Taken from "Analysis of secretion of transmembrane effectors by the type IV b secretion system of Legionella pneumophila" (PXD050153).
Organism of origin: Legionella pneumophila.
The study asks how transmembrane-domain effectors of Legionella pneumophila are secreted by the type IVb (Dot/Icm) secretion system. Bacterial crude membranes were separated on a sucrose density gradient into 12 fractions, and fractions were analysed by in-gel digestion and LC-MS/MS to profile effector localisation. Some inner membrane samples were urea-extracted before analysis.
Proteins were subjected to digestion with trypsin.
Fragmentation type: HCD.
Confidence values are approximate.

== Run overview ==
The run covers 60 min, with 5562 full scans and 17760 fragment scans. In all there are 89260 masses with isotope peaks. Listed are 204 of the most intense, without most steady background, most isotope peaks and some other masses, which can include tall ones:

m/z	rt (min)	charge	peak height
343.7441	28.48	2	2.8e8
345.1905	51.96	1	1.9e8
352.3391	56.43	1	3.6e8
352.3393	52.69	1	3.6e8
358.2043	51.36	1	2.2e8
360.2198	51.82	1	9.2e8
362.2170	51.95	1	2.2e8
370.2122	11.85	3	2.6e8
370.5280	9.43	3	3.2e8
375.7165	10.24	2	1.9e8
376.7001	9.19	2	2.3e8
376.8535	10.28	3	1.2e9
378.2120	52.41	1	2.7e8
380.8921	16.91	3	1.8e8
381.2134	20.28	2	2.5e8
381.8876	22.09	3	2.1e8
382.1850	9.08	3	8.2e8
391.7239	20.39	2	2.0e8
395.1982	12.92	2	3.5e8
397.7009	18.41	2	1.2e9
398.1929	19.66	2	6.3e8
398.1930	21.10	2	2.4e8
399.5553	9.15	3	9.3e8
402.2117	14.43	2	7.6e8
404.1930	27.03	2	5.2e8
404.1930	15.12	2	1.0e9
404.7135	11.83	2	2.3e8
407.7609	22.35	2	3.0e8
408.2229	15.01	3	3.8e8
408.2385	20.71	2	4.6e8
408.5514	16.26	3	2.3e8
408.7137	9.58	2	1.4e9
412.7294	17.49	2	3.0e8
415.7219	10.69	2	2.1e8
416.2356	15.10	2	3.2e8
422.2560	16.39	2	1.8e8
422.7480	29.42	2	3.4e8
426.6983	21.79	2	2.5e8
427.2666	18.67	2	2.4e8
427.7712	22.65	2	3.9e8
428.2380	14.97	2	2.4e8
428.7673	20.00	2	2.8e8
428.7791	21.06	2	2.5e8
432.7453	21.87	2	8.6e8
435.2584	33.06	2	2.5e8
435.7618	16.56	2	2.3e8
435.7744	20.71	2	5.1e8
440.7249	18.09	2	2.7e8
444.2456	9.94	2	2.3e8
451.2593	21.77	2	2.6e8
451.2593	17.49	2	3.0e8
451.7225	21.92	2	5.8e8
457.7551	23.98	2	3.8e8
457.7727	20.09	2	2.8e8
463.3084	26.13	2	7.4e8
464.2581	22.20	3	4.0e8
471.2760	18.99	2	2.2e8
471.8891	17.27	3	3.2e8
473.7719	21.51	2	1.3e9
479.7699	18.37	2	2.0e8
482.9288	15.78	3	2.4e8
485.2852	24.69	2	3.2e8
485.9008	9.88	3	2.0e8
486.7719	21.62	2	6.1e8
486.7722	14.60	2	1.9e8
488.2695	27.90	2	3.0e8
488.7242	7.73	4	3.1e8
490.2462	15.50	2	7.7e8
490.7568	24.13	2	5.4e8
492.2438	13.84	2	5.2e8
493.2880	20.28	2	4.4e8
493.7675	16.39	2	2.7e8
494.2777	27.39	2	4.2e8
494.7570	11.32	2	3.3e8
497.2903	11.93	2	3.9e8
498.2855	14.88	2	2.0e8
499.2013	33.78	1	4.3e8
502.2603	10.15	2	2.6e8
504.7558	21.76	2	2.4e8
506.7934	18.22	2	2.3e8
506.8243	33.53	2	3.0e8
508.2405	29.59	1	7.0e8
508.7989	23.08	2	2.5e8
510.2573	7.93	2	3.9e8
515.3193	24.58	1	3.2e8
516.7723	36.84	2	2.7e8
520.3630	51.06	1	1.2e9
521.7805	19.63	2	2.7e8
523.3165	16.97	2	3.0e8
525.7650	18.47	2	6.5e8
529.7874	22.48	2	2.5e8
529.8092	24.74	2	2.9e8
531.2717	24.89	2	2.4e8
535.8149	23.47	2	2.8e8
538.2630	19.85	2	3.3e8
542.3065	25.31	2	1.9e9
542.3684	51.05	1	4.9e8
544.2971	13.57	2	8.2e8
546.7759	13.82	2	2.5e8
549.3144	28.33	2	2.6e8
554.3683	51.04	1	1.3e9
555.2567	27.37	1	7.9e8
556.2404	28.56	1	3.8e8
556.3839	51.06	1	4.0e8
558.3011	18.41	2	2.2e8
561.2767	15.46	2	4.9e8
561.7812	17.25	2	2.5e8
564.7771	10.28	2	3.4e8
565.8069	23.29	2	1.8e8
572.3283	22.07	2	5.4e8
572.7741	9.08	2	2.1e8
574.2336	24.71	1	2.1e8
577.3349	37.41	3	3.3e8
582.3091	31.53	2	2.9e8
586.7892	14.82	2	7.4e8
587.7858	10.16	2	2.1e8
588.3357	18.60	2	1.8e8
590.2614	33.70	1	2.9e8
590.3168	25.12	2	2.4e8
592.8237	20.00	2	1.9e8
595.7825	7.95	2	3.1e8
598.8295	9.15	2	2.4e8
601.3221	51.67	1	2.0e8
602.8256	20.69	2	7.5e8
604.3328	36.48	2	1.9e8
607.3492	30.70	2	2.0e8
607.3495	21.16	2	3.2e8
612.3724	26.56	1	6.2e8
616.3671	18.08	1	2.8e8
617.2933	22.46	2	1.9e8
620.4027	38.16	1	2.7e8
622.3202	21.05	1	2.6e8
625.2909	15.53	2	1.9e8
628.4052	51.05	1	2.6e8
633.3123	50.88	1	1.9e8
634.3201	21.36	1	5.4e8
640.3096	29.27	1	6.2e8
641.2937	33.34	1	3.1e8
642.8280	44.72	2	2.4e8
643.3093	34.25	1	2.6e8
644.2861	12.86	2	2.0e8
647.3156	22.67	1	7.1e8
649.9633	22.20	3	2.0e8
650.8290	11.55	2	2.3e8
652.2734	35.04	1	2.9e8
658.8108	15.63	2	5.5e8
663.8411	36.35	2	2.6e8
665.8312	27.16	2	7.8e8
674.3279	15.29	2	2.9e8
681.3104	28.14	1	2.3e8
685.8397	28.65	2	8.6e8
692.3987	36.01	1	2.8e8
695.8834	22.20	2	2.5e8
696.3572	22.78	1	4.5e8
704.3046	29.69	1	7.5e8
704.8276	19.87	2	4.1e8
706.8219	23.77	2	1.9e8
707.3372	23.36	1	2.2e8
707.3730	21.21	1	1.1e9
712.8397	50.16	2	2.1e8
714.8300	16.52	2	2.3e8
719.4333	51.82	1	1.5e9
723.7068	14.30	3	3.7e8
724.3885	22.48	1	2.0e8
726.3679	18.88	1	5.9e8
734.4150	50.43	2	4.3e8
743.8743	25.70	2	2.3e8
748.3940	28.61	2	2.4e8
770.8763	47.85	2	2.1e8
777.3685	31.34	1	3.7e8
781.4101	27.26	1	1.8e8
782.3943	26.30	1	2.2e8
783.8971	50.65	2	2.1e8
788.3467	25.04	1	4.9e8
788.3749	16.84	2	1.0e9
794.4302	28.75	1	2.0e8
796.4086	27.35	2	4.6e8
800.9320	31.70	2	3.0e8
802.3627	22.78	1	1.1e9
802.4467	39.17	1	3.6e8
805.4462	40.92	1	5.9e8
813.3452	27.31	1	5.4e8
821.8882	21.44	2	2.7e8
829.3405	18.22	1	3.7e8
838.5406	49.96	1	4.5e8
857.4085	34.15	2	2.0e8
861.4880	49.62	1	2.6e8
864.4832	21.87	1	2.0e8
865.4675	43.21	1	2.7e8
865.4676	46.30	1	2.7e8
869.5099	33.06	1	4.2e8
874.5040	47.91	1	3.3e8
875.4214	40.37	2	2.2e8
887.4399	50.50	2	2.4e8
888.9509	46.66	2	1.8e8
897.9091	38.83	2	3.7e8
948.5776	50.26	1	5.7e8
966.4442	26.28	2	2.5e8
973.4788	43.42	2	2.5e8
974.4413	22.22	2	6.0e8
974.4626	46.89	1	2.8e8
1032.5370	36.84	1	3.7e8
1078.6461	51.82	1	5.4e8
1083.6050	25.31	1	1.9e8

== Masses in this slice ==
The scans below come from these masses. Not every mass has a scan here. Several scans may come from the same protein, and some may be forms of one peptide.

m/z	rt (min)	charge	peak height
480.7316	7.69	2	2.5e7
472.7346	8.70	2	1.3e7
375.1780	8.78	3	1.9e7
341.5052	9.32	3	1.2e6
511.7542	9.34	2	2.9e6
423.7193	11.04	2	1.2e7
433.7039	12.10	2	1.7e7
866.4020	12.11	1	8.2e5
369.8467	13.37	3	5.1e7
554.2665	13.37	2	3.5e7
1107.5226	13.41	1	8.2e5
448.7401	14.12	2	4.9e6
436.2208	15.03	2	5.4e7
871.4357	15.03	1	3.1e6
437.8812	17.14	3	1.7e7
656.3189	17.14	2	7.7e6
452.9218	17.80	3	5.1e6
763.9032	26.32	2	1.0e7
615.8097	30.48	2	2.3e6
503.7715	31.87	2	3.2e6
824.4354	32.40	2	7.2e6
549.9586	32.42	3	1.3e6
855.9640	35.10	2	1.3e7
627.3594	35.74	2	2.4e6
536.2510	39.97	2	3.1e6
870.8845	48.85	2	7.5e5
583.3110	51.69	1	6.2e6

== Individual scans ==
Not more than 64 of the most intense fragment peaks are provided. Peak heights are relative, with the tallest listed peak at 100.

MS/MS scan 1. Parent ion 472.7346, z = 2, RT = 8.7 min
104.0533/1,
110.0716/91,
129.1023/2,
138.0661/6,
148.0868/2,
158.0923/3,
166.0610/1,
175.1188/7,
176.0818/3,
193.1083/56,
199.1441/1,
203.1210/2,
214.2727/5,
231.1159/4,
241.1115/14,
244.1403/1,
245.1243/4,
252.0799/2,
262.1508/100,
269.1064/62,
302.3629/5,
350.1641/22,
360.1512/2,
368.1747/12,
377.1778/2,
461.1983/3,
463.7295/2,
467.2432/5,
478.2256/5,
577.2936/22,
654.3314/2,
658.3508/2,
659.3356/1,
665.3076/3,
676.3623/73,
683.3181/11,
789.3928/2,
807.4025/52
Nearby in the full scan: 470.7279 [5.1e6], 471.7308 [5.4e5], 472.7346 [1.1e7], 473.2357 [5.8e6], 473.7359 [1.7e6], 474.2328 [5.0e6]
Assigned peaks: 104.05 -> imm M; 110.07 -> imm H; 158.09 -> y1-NH3; 175.12 -> y1; 199.14 -> internal VV; 203.12 -> internal MV-CO; 231.12 -> internal MV; 241.11 -> a2; 244.14 -> y2-H2O; 245.12 -> y2-NH3; 262.15 -> y2; 269.11 -> b2; 350.16 -> b3-H2O; 360.15 -> y3-NH3; 368.17 -> b3; 377.18 -> y3; 461.20 -> y4-NH3; 463.73 -> parent-H2O(2+); 467.24 -> b4; 478.23 -> y4; 577.29 -> y5; 658.35 -> y6-H2O; 659.34 -> y6-NH3; 665.31 -> b6-H2O; 676.36 -> y6; 683.32 -> b6; 789.39 -> y7-H2O; 807.40 -> y7
Putative peptide: HMVVTDSR 0.99
Source protein: Small ribosomal subunit protein bS16 (rpsP, Q5ZYH3)

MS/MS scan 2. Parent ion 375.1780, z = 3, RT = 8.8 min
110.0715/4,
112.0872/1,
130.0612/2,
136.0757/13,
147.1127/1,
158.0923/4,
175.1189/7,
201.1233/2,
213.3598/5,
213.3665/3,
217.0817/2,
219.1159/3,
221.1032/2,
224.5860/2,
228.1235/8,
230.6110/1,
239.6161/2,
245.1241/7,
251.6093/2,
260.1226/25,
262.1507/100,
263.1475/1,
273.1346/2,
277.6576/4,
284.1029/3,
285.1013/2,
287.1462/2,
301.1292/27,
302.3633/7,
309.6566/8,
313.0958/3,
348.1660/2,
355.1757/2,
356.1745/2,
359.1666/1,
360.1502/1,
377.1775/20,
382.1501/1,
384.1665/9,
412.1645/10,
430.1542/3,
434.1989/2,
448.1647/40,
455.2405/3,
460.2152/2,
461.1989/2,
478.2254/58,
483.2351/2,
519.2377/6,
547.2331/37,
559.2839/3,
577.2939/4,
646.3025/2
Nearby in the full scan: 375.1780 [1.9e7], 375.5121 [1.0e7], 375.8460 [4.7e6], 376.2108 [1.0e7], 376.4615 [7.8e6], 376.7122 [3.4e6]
Compared with scan 1, the neutral mass is about 179.06 Da heavier. Shared peaks include scan 1's y1, y2, y3, y4 and y5. Shifted by that mass: that scan's b2 to 448.16 (b3 here), b3 to 547.23 (b4 here), b4 to 646.30 (b5 here).
Assigned peaks: 110.07 -> imm H; 112.09 -> imm R-NH3; 136.08 -> imm Y; 158.09 -> y1-NH3; 175.12 -> y1; 201.12 -> internal VT; 217.08 -> internal TD; 224.59 -> b3(2+); 230.61 -> y4-H2O(2+); 239.62 -> y4(2+); 245.12 -> y2-NH3; 262.15 -> y2; 273.13 -> a2; 285.10 -> internal HM[Oxidation]; 301.13 -> b2; 359.17 -> y3-H2O; 360.15 -> y3-NH3; 377.18 -> y3; 384.17 -> b3-CH4SO; 430.15 -> b3-H2O; 448.16 -> b3; 460.22 -> y4-H2O; 461.20 -> y4-NH3; 478.23 -> y4; 483.24 -> b4-CH4SO; 519.24 -> a4; 547.23 -> b4; 559.28 -> y5-H2O; 577.29 -> y5; 646.30 -> b5
Putative peptide: YHM[Oxidation]VVTDSR 0.99
Source protein: Small ribosomal subunit protein bS16 (rpsP, Q5ZYH3)

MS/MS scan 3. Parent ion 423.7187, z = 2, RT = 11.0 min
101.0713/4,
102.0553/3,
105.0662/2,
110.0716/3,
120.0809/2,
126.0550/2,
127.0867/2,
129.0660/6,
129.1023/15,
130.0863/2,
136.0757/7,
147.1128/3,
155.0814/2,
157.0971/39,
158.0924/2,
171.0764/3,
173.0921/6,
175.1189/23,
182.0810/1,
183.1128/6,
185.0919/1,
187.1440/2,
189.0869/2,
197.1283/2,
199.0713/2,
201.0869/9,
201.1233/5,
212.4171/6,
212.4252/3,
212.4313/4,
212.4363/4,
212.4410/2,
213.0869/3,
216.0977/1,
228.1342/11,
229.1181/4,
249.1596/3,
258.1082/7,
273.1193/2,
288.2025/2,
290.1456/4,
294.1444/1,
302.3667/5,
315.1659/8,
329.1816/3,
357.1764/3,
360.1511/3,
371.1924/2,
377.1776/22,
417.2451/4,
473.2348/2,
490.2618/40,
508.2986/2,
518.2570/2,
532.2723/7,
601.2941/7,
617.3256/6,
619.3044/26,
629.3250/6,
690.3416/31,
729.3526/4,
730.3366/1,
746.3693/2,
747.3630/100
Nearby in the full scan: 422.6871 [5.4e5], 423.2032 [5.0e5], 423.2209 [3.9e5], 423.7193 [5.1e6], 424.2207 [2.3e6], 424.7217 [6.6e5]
Assigned peaks: 101.07 -> internal GA-CO; 129.07 -> internal GA; 129.10 -> a2; 157.10 -> b2; 158.09 -> y1-NH3; 173.09 -> internal AQ[Deamidated]-CO; 175.12 -> y1; 183.11 -> internal LS-H2O; 201.09 -> internal AQ[Deamidated]; 201.12 -> internal LS; 228.13 -> b3; 258.11 -> internal GAQ[Deamidated]; 273.12 -> y2-NH3; 290.15 -> y2; 329.18 -> a4; 357.18 -> b4; 360.15 -> y3-NH3; 371.19 -> internal GAQ[Deamidated]L; 377.18 -> y3; 473.23 -> y4-NH3; 490.26 -> y4; 601.29 -> y5-H2O; 619.30 -> y5; 690.34 -> y6; 729.35 -> y7-H2O; 730.34 -> y7-NH3; 747.36 -> y7
Putative peptide: VGAQ[Deamidated]LSDR 0.99
Source protein: Small ribosomal subunit protein bS16 (rpsP, Q5ZYH3)

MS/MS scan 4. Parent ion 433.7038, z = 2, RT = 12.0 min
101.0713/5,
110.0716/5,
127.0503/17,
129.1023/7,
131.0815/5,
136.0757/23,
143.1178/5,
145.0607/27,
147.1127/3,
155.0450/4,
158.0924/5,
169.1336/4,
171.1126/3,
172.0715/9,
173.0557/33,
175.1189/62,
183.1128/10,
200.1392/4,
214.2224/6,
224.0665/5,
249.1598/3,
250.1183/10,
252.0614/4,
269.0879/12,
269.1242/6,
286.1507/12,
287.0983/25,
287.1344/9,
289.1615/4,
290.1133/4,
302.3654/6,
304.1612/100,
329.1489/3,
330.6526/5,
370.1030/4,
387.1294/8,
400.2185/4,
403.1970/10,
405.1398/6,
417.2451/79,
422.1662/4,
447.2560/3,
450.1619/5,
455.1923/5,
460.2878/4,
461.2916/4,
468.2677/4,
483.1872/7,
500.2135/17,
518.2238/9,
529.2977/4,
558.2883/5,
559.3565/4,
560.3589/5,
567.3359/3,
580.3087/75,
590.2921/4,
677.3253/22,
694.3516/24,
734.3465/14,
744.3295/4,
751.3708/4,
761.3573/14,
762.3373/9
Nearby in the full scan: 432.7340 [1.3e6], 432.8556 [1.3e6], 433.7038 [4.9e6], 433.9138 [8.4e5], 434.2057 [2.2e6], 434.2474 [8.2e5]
Assigned peaks: 136.08 -> imm Y; 145.06 -> a2; 155.05 -> b2-H2O; 158.09 -> y1-NH3; 172.07 -> internal GN; 173.06 -> b2; 175.12 -> y1; 269.09 -> b3-H2O; 286.15 -> y2-H2O; 287.10 -> b3; 287.13 -> y2-NH3; 304.16 -> y2; 400.22 -> y3-NH3; 417.25 -> y3; 422.17 -> a4; 450.16 -> b4; 580.31 -> y4; 677.33 -> y5-NH3; 694.35 -> y5; 734.35 -> y6-NH3; 751.37 -> y6
Putative peptide: DGNYIER 0.99
Source protein: Small ribosomal subunit protein bS16 (rpsP, Q5ZYH3)

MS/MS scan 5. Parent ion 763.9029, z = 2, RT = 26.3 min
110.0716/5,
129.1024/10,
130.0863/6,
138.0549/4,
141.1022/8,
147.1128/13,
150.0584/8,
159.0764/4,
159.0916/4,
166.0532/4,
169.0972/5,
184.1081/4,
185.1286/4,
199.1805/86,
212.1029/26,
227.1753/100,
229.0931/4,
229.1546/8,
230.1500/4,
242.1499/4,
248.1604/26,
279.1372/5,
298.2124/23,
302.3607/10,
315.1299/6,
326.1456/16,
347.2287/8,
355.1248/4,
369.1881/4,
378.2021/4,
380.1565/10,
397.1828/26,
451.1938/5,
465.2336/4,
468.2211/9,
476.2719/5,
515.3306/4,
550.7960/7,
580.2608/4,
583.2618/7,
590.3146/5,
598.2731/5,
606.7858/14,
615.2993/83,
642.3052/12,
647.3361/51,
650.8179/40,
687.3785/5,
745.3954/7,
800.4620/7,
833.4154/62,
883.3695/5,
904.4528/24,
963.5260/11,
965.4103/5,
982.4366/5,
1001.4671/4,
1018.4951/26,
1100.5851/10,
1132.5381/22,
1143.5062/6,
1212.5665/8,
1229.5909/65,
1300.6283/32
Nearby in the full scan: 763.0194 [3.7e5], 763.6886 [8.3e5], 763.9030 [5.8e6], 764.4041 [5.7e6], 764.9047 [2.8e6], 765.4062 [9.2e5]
Assigned peaks: 129.10 -> y1-H2O; 130.09 -> y1-NH3; 141.10 -> internal AP-CO; 147.11 -> y1; 159.09 -> imm W; 169.10 -> internal AP; 184.11 -> internal PN-CO; 185.13 -> internal IA; 199.18 -> a2; 212.10 -> internal PN; 227.18 -> b2; 229.09 -> internal NN; 230.15 -> y2-H2O; 248.16 -> y2; 298.21 -> b3; 326.15 -> internal PNN; 347.23 -> y3; 397.18 -> internal APNN; 476.27 -> y4; 583.26 -> internal PNNAW; 590.31 -> y5; 606.79 -> y11-NH3(2+); 615.30 -> y11(2+); 642.31 -> y12-NH3(2+); 647.34 -> y6; 650.82 -> y12(2+); 833.42 -> y7; 904.45 -> y8; 1001.47 -> y9-NH3; 1018.50 -> y9; 1132.54 -> y10; 1212.57 -> y11-NH3; 1229.59 -> y11; 1300.63 -> y12
Putative peptide: IIAPNNAWGNEVTK 0.99
Source protein: Lipoprotein (lpg2995, Q5ZR88)

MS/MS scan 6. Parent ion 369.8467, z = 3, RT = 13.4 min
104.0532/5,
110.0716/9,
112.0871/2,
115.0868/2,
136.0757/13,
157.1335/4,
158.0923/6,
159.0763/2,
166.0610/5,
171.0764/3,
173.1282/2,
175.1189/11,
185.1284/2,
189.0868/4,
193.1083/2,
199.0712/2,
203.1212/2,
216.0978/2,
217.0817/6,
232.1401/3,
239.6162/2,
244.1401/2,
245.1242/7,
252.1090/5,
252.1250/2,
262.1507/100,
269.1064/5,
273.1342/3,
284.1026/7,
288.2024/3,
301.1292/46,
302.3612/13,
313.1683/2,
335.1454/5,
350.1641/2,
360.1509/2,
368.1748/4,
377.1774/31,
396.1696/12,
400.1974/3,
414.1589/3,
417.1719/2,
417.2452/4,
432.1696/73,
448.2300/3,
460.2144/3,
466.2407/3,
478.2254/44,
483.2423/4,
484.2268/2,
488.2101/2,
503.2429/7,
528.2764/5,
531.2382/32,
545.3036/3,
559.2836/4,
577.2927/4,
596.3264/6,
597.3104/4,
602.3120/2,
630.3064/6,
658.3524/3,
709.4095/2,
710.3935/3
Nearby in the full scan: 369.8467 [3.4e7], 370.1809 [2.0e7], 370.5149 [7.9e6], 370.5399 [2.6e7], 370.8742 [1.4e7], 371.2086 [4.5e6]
Compared with scan 2, this peptide measures about 15.99 Da lighter. Shared peaks include scan 2's b2, y1, y2, y3, y4, y4(2+) and y5. Moved by the same mass: that scan's b3 to 432.17, b4 to 531.24, b5 to 630.31.
Assigned peaks: 104.05 -> imm M; 110.07 -> imm H; 112.09 -> imm R-NH3; 136.08 -> imm Y; 158.09 -> y1-NH3; 175.12 -> y1; 189.09 -> internal TD-CO; 199.07 -> internal TD-H2O; 217.08 -> internal TD; 239.62 -> y4(2+); 244.14 -> y2-H2O; 245.12 -> y2-NH3; 262.15 -> y2; 269.11 -> internal HM; 273.13 -> a2; 301.13 -> b2; 360.15 -> y3-NH3; 368.17 -> internal HMV; 377.18 -> y3; 414.16 -> b3-H2O; 432.17 -> b3; 460.21 -> y4-H2O; 478.23 -> y4; 503.24 -> a4; 531.24 -> b4; 559.28 -> y5-H2O; 577.29 -> y5; 602.31 -> a5; 630.31 -> b5; 658.35 -> y6-H2O
Putative peptide: YHMVVTDSR 0.99
Source protein: Small ribosomal subunit protein bS16 (rpsP, Q5ZYH3)

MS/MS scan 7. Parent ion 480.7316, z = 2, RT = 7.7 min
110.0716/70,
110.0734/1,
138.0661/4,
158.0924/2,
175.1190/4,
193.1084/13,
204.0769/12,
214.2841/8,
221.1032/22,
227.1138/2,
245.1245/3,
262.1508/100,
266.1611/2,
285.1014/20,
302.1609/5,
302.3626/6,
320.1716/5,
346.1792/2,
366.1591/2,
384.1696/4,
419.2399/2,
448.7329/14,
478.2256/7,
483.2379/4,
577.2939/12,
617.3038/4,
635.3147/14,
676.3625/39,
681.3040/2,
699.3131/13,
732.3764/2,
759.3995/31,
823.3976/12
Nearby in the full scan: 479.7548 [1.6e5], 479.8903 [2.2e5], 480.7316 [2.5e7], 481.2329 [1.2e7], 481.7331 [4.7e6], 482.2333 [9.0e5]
Relative to scan 1, this peptide measures about 15.99 Da heavier. The peaks in common include that scan's y1, y2, y4, y5 and y6. Moved by the same mass: scan 1's b2 to 285.10, b3 to 384.17, b4 to 483.24, b6 to 699.31, y7 to 823.40.
Assigned peaks: 110.07 -> imm H; 158.09 -> y1-NH3; 175.12 -> y1; 221.10 -> b2-CH4SO; 245.12 -> y2-NH3; 262.15 -> y2; 285.10 -> b2; 320.17 -> b3-CH4SO; 346.18 -> internal M[Oxidation]VV; 366.16 -> b3-H2O; 384.17 -> b3; 419.24 -> b4-CH4SO; 448.73 -> parent-CH4SO(2+); 478.23 -> y4; 483.24 -> b4; 577.29 -> y5; 635.31 -> b6-CH4SO; 676.36 -> y6; 681.30 -> b6-H2O; 699.31 -> b6; 759.40 -> y7-CH4SO; 823.40 -> y7
Putative peptide: HM[Oxidation]VVTDSR 0.99
Source protein: Small ribosomal subunit protein bS16 (rpsP, Q5ZYH3)

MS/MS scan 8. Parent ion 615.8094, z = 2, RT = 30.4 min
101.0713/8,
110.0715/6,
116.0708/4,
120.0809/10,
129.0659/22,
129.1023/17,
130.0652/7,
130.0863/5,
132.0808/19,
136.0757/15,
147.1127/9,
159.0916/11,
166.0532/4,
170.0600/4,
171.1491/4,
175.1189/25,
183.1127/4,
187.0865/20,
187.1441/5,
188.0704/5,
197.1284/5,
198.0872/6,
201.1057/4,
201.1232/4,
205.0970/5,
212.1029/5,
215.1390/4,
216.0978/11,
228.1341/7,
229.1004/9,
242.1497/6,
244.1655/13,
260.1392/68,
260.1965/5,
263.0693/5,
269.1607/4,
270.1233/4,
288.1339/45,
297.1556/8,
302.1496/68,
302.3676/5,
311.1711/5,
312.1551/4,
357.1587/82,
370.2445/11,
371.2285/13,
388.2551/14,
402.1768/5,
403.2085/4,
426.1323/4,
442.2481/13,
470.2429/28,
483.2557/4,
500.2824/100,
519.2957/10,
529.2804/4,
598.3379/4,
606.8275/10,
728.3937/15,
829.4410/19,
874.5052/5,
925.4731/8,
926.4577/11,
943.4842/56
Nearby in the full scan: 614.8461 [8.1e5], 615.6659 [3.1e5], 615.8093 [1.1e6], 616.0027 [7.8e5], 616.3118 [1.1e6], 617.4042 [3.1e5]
Assigned peaks: 159.09 -> imm W; 175.12 -> y1; 187.14 -> internal TL-CO; 197.13 -> internal TL-H2O; 198.09 -> internal NT-H2O; 215.14 -> internal TL; 216.10 -> internal NT; 260.14 -> a2; 270.12 -> b2-H2O; 288.13 -> b2; 402.18 -> b3; 483.26 -> y4-NH3; 500.28 -> y4; 728.39 -> y6; 829.44 -> y7; 925.47 -> y8-H2O; 926.46 -> y8-NH3; 943.48 -> y8
Putative peptide: TWNTLDPIDR 0.90
Source protein: Type II secretion system protein J (xcpW, A0A130ZQS3)

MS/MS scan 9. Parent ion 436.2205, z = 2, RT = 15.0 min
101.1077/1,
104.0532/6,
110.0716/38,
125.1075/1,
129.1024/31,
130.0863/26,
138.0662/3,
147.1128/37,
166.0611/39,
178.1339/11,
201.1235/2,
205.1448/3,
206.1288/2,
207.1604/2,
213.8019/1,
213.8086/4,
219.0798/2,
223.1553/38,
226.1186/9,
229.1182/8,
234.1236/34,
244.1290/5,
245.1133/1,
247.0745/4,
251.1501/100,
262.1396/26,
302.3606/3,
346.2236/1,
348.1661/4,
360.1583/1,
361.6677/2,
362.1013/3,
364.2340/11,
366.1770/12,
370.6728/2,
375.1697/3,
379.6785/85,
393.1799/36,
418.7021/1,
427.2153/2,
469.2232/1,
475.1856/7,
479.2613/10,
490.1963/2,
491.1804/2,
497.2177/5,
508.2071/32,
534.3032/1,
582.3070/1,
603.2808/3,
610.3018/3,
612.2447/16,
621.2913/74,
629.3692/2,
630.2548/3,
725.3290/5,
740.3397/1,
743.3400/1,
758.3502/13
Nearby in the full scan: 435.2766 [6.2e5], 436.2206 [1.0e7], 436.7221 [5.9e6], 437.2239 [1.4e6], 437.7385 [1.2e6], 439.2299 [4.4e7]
Assigned peaks: 101.11 -> imm K; 104.05 -> imm M; 110.07 -> imm H; 129.10 -> y1-H2O; 130.09 -> y1-NH3; 147.11 -> y1; 201.12 -> internal ID-CO; 219.08 -> internal DM-CO; 223.16 -> a2; 229.12 -> internal ID; 244.13 -> y2-H2O; 245.11 -> y2-NH3; 247.07 -> internal DM; 251.15 -> b2; 262.14 -> y2; 346.22 -> b3-H2O; 360.16 -> internal IDM; 362.10 -> internal DMD; 364.23 -> b3; 366.18 -> internal HID; 370.67 -> y6-H2O(2+); 375.17 -> y3-H2O; 379.68 -> y6(2+); 393.18 -> y3; 427.22 -> parent-H2O(2+); 475.19 -> internal IDMD; 479.26 -> b4; 490.20 -> y4-H2O; 491.18 -> y4-NH3; 497.22 -> internal HIDM; 508.21 -> y4; 582.31 -> a5; 603.28 -> y5-H2O; 610.30 -> b5; 621.29 -> y5; 725.33 -> b6; 740.34 -> y6-H2O; 758.35 -> y6
Putative peptide: LHIDMDK 0.99
Source protein: Small ribosomal subunit protein bS16 (rpsP, Q5ZYH3)

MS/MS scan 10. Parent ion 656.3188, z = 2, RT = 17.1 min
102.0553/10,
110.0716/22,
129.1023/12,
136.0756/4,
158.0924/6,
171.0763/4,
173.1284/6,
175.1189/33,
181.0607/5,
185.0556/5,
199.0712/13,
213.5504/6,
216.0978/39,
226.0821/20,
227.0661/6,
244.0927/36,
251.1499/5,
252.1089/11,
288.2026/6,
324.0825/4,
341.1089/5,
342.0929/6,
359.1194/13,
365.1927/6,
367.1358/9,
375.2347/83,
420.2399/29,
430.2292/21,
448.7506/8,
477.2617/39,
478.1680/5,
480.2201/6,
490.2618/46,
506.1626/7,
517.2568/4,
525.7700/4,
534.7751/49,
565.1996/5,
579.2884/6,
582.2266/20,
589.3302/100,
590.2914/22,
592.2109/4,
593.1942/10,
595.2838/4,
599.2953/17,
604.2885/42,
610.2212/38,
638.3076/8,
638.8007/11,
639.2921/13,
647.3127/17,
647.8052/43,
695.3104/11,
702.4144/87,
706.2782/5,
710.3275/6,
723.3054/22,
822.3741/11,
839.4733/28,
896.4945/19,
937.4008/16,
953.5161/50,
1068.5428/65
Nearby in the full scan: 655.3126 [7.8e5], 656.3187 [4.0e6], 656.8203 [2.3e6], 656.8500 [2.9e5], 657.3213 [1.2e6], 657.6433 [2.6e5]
Assigned peaks: 102.06 -> imm E; 110.07 -> imm H; 158.09 -> y1-NH3; 175.12 -> y1; 216.10 -> a2; 226.08 -> b2-H2O; 227.07 -> b2-NH3; 244.09 -> b2; 251.15 -> internal HI; 252.11 -> internal GGH; 288.20 -> y2; 341.11 -> b3-H2O; 342.09 -> b3-NH3; 359.12 -> b3; 365.19 -> internal GGHI; 367.14 -> internal DGGH; 375.23 -> y3; 420.24 -> y7(2+); 448.75 -> y8(2+); 477.26 -> y9(2+); 490.26 -> y4; 525.77 -> y10-H2O(2+); 534.78 -> y10(2+); 582.23 -> a6; 589.33 -> y5; 590.29 -> y11-H2O(2+); 592.21 -> b6-H2O; 593.19 -> b6-NH3; 599.30 -> y11(2+); 610.22 -> b6; 647.31 -> parent-H2O(2+); 647.81 -> parent-NH3(2+); 695.31 -> a7; 702.41 -> y6; 706.28 -> b7-NH3; 723.31 -> b7; 822.37 -> b8; 839.47 -> y7; 896.49 -> y8; 937.40 -> b9; 953.52 -> y9; 1068.54 -> y10
Putative peptide: NEDGGHIVDSLR 0.99
Source protein: Lipoprotein (lpg2995, Q5ZR88)

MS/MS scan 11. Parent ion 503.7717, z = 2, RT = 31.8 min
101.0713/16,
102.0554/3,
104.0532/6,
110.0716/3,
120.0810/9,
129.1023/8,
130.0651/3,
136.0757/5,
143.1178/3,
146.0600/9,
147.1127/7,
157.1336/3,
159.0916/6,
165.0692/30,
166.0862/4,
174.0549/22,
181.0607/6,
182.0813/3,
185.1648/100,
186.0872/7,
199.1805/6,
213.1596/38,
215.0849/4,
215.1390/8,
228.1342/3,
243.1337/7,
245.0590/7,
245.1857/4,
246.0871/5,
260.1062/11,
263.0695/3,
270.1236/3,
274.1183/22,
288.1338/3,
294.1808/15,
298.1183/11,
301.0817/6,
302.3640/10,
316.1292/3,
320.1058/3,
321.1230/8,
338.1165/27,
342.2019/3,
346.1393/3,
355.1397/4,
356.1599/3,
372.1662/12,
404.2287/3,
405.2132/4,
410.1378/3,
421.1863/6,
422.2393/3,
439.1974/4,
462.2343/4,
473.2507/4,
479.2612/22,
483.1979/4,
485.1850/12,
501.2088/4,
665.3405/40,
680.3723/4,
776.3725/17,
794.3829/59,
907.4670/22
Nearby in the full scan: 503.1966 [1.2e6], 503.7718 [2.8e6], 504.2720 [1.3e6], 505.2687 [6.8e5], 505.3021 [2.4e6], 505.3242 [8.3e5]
Assigned peaks: 101.07 -> imm Q; 102.06 -> imm E; 120.08 -> imm F; 129.10 -> y1-H2O; 147.11 -> y1; 159.09 -> imm W; 185.16 -> a2; 186.09 -> internal GQ; 213.16 -> b2; 215.14 -> internal LE-CO; 243.13 -> internal LE; 288.13 -> internal EW-CO; 294.18 -> y2; 298.12 -> internal EW-H2O; 316.13 -> internal EW; 342.20 -> b3; 372.17 -> internal WGQ; 404.23 -> y3-H2O; 405.21 -> y3-NH3; 422.24 -> y3; 462.23 -> y4-NH3; 479.26 -> y4; 501.21 -> internal EWGQ; 665.34 -> y5; 776.37 -> y6-H2O; 794.38 -> y6; 907.47 -> y7
Putative peptide: VLEWGQFK 0.99
Source protein: Lipoprotein (lpg2995, Q5ZR88)

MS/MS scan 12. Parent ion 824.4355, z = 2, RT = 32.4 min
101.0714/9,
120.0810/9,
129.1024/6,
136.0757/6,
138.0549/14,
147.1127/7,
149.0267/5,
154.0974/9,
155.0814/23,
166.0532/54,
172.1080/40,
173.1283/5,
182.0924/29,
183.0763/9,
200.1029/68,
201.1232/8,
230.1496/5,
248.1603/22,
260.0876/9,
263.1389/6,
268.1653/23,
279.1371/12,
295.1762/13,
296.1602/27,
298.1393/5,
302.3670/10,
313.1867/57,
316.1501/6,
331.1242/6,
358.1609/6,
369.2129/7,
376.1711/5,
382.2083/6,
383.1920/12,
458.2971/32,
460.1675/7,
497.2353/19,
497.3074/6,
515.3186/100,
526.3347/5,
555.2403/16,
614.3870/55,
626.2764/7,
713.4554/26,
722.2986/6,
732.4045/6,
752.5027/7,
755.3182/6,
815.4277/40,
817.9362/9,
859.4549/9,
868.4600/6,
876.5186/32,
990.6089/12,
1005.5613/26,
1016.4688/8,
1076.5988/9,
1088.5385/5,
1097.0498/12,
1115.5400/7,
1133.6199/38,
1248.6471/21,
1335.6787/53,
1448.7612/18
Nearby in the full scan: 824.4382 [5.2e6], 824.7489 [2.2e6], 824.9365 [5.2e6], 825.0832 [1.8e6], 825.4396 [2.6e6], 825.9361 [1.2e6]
Assigned peaks: 101.07 -> a1; 129.10 -> y1-H2O; 136.08 -> imm Y; 147.11 -> y1; 155.08 -> internal GP; 172.11 -> a2; 173.13 -> internal IS-CO; 182.09 -> b2-H2O; 183.08 -> b2-NH3; 200.10 -> b2; 201.12 -> internal IS; 230.15 -> y2-H2O; 248.16 -> y2; 260.09 -> internal SDG; 263.14 -> internal YV; 268.17 -> internal GPL; 295.18 -> b3-H2O; 296.16 -> b3-NH3; 298.14 -> internal ISD-H2O; 313.19 -> b3; 316.15 -> internal ISD; 331.12 -> internal SDGA; 369.21 -> internal GPLT; 382.21 -> b4-H2O; 383.19 -> b4-NH3; 458.30 -> y4; 497.24 -> b5-H2O; 497.31 -> y5-H2O; 515.32 -> y5; 555.24 -> b6-NH3; 614.39 -> y6; 626.28 -> b7-NH3; 713.46 -> y7; 755.32 -> b8-NH3; 815.43 -> parent-H2O(2+); 876.52 -> y8; 1005.56 -> y9; 1016.47 -> b10-H2O; 1076.60 -> y10; 1115.54 -> b11-H2O; 1133.62 -> y11; 1248.65 -> y12; 1335.68 -> y13; 1448.76 -> y14
Putative peptide: QAISDGAEYVVGPLTK 0.99
Source protein: Lipoprotein (lpg2995, Q5ZR88)

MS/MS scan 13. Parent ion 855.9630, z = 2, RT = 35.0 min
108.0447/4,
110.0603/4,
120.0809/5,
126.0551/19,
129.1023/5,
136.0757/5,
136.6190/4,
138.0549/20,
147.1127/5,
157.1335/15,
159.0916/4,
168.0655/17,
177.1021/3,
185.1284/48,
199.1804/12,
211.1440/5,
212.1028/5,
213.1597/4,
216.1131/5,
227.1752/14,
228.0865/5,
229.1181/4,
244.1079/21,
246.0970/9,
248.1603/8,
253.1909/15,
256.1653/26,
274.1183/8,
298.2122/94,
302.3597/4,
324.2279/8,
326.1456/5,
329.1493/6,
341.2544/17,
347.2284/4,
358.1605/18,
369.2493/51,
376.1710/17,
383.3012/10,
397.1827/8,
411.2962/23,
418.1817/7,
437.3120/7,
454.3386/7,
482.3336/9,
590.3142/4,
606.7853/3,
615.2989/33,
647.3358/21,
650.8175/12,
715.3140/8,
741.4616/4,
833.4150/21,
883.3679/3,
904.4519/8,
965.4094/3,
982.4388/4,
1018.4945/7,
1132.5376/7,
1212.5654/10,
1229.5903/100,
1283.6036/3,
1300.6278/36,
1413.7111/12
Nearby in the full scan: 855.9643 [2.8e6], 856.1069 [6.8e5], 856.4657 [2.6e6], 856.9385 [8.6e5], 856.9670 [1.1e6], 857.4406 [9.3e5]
Against scan 5, the neutral mass is about 184.12 Da heavier. Shared peaks include scan 5's y7, y8, y9, y10, y11, y11(2+), y12 and y12(2+). Shifted by that mass: that scan's b2 to 411.30 (b4 here), b3 to 482.33 (b5 here).
Assigned peaks: 129.10 -> y1-H2O; 147.11 -> y1; 157.13 -> a2; 159.09 -> imm W; 185.13 -> b2; 199.18 -> internal LI-CO; 212.10 -> internal PN; 216.11 -> internal WG-CO; 227.18 -> internal LI; 229.12 -> internal EV; 244.11 -> internal WG; 248.16 -> y2; 298.21 -> b3; 326.15 -> internal PNN; 347.23 -> y3; 383.30 -> a4; 397.18 -> internal APNN; 411.30 -> b4; 454.34 -> a5; 482.33 -> b5; 590.31 -> y5; 606.79 -> y11-NH3(2+); 615.30 -> y11(2+); 647.34 -> y6; 650.82 -> y12(2+); 833.42 -> y7; 904.45 -> y8; 1018.49 -> y9; 1132.54 -> y10; 1212.57 -> y11-NH3; 1229.59 -> y11; 1283.60 -> y12-NH3; 1300.63 -> y12; 1413.71 -> y13
Putative peptide: ALIIAPNNAWGNEVTK 0.99
Source protein: Lipoprotein (lpg2995, Q5ZR88)

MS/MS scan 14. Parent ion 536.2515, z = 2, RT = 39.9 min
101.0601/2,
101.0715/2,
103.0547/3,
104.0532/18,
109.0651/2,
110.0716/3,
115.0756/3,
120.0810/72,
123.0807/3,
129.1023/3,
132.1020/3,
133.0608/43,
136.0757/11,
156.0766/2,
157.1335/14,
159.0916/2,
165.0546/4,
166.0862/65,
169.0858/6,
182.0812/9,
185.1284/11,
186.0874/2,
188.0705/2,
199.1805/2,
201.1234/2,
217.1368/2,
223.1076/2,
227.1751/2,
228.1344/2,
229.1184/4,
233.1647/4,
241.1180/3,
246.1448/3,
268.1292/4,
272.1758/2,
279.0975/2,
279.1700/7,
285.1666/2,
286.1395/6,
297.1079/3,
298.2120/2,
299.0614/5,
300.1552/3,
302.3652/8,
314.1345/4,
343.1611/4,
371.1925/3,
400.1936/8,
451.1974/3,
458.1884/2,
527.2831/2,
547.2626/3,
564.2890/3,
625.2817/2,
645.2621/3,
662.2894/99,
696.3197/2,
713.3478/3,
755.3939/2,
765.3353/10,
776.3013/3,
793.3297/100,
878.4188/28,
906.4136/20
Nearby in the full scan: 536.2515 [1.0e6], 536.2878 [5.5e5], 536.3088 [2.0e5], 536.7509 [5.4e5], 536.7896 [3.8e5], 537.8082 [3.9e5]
Assigned peaks: 101.07 -> imm Q; 104.05 -> imm M; 120.08 -> imm F; 166.09 -> y1; 279.17 -> y2; 285.17 -> b2; 400.19 -> b3; 547.26 -> b4; 645.26 -> b5-NH3; 662.29 -> b5; 765.34 -> a6; 776.30 -> b6-NH3; 793.33 -> b6; 878.42 -> a7; 906.41 -> b7
Putative peptide: RQDFDMIF 0.99
Source protein: Lipoprotein (lpg2995, Q5ZR88)

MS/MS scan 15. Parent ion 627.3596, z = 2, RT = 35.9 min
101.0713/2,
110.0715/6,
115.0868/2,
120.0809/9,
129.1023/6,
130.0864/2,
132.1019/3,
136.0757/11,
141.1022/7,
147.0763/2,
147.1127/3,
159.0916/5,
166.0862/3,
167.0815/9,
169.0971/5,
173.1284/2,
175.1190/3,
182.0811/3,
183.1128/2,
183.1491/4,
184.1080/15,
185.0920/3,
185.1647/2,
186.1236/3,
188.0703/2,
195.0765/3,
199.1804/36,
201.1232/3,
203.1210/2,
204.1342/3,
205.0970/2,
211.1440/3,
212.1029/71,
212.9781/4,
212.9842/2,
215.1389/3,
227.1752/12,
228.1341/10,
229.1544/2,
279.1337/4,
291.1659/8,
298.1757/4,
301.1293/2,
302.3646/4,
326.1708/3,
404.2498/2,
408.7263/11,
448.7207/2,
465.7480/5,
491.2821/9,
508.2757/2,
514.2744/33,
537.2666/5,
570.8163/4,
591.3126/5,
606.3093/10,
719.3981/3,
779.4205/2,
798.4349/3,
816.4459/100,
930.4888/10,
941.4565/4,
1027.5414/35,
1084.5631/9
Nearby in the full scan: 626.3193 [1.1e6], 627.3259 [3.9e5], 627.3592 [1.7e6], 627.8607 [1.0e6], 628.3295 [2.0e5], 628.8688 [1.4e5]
Assigned peaks: 129.10 -> y1-H2O; 130.09 -> y1-NH3; 147.11 -> y1; 173.13 -> internal SI-CO; 183.11 -> internal SI-H2O; 183.15 -> internal LP-CO; 184.11 -> internal PN-CO; 186.12 -> y2-H2O; 199.18 -> a2; 201.12 -> internal SI; 204.13 -> y2; 211.14 -> internal LP; 212.10 -> internal PN; 227.18 -> b2; 291.17 -> y3; 326.17 -> internal PLD; 404.25 -> y4; 408.73 -> y8(2+); 465.75 -> y9(2+); 491.28 -> y5; 514.27 -> y10(2+); 537.27 -> internal PNPLD; 570.82 -> y11(2+); 606.31 -> y6; 719.40 -> y7; 798.43 -> y8-H2O; 816.45 -> y8; 930.49 -> y9; 1027.54 -> y10
Putative peptide: ILPNPLDSISGK 0.99
Source protein: Lipoprotein (lpg2995, Q5ZR88)

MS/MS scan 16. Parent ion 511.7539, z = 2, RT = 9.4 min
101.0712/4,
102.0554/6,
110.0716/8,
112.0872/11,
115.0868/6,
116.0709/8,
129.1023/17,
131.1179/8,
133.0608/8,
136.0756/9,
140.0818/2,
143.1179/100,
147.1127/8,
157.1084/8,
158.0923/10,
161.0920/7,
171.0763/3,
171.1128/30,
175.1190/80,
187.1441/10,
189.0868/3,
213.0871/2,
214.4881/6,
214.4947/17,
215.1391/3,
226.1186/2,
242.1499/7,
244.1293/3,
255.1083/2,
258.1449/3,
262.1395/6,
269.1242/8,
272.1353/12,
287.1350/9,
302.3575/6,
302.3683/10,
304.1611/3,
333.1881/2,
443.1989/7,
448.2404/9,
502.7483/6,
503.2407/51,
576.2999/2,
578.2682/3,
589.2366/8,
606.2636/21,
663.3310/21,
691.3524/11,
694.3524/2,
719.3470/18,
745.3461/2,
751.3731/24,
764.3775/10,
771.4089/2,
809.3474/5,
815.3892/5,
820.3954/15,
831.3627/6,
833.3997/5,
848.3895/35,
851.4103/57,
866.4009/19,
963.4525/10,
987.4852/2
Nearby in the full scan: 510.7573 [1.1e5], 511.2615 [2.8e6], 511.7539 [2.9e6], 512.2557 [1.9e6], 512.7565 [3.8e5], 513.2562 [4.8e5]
Against scan 4, the neutral mass is about 156.10 Da heavier. Recurring here: scan 4's y1, y2, y5 and y6. Shifted by that mass: that scan's b3 to 443.20 (b4 here), b4 to 606.26 (b5 here).
Assigned peaks: 102.06 -> imm E; 112.09 -> imm R-NH3; 136.08 -> imm Y; 157.11 -> y1-H2O; 158.09 -> y1-NH3; 175.12 -> y1; 255.11 -> b2-NH3; 272.14 -> b2; 287.14 -> y2-NH3; 304.16 -> y2; 443.20 -> b4; 502.75 -> parent-H2O(2+); 503.24 -> parent-NH3(2+); 578.27 -> a5; 589.24 -> b5-NH3; 606.26 -> b5; 691.35 -> a6; 694.35 -> y5; 719.35 -> b6; 751.37 -> y6; 820.40 -> a7; 831.36 -> b7-NH3; 848.39 -> b7; 866.40 -> y7
Putative peptide: RDGNYIER 0.99
Source protein: Small ribosomal subunit protein bS16 (rpsP, Q5ZYH3)

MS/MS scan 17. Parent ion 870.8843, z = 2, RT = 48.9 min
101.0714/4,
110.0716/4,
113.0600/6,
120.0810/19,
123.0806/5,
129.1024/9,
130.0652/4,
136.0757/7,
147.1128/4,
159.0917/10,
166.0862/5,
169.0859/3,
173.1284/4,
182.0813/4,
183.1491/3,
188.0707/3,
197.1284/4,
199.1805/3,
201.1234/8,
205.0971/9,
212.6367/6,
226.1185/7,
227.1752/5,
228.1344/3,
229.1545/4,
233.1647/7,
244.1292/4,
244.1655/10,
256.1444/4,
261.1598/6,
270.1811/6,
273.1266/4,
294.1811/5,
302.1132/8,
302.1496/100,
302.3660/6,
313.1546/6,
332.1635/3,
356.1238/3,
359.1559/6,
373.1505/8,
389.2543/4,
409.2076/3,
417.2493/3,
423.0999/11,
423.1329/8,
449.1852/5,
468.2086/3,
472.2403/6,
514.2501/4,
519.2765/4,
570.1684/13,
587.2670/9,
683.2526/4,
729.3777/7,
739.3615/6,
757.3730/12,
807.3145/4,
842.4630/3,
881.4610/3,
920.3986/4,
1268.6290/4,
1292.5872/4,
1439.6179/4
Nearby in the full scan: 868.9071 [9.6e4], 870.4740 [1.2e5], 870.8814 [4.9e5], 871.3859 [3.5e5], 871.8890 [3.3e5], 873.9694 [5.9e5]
Assigned peaks: 120.08 -> imm F; 159.09 -> imm W; 199.18 -> internal II-CO; 205.10 -> y1; 226.12 -> b2-H2O; 227.18 -> internal II; 233.16 -> internal IF-CO; 244.13 -> b2; 261.16 -> internal IF; 302.15 -> y2; 359.16 -> b3; 423.10 -> internal C[Carbamidomethyl]DM[Oxidation]; 423.13 -> internal FC[Carbamidomethyl]D; 449.19 -> y3; 472.24 -> b4; 570.17 -> internal FC[Carbamidomethyl]DM[Oxidation]; 587.27 -> b5; 729.38 -> a7; 739.36 -> b7-H2O; 757.37 -> b7; 807.31 -> y6-CH4SO; 920.40 -> y7-CH4SO; 1292.59 -> b11; 1439.62 -> b12
Putative peptide: DKDLDGIIFC[Carbamidomethyl]DM[Oxidation]PW 0.99
Source protein: Lipoprotein (lpg2995, Q5ZR88)

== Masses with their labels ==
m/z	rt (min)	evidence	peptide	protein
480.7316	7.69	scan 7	HM[Oxidation]VVTDSR	rpsP
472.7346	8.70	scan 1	HMVVTDSR	rpsP
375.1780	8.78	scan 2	YHM[Oxidation]VVTDSR	rpsP
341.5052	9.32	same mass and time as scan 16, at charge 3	RDGNYIER	rpsP
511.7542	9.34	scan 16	RDGNYIER	rpsP
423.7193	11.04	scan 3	VGAQ[Deamidated]LSDR	rpsP
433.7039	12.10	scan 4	DGNYIER	rpsP
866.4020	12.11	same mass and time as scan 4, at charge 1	DGNYIER	rpsP
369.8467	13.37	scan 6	YHMVVTDSR	rpsP
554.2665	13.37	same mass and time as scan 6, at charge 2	YHMVVTDSR	rpsP
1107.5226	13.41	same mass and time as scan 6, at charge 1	YHMVVTDSR	rpsP
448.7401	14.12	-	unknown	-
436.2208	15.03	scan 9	LHIDMDK	rpsP
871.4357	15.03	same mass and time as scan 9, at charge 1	LHIDMDK	rpsP
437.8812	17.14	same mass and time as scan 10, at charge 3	NEDGGHIVDSLR	Lipoprotein (Q5ZR88)
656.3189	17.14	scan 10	NEDGGHIVDSLR	Lipoprotein (Q5ZR88)
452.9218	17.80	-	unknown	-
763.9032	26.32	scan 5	IIAPNNAWGNEVTK	Lipoprotein (Q5ZR88)
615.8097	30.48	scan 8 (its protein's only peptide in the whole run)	TWNTLDPIDR	xcpW (rests on one peptide)
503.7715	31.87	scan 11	VLEWGQFK	Lipoprotein (Q5ZR88)
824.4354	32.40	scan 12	QAISDGAEYVVGPLTK	Lipoprotein (Q5ZR88)
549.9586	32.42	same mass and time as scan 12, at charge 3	QAISDGAEYVVGPLTK	Lipoprotein (Q5ZR88)
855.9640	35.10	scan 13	ALIIAPNNAWGNEVTK	Lipoprotein (Q5ZR88)
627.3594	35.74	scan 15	ILPNPLDSISGK	Lipoprotein (Q5ZR88)
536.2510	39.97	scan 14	RQDFDMIF	Lipoprotein (Q5ZR88)
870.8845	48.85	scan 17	DKDLDGIIFC[Carbamidomethyl]DM[Oxidation]PW	Lipoprotein (Q5ZR88)
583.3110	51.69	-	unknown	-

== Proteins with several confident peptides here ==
- Scans 1, 2, 3, 4, 6, 7, 9 and 16: 6 peptides of Small ribosomal subunit protein bS16 (rpsP, Q5ZYH3). These scans cover residues 17-25, 28-35, 50-56 and 63-70 of its 86 residues.
- Scans 5, 10, 11, 12, 13, 14, 15 and 17: 8 peptides of Lipoprotein (lpg2995, Q5ZR88). These scans cover residues 244-255, 315-330, 385-400, 407-418, 460-467, 508-521 and 585-592 of its 603 residues.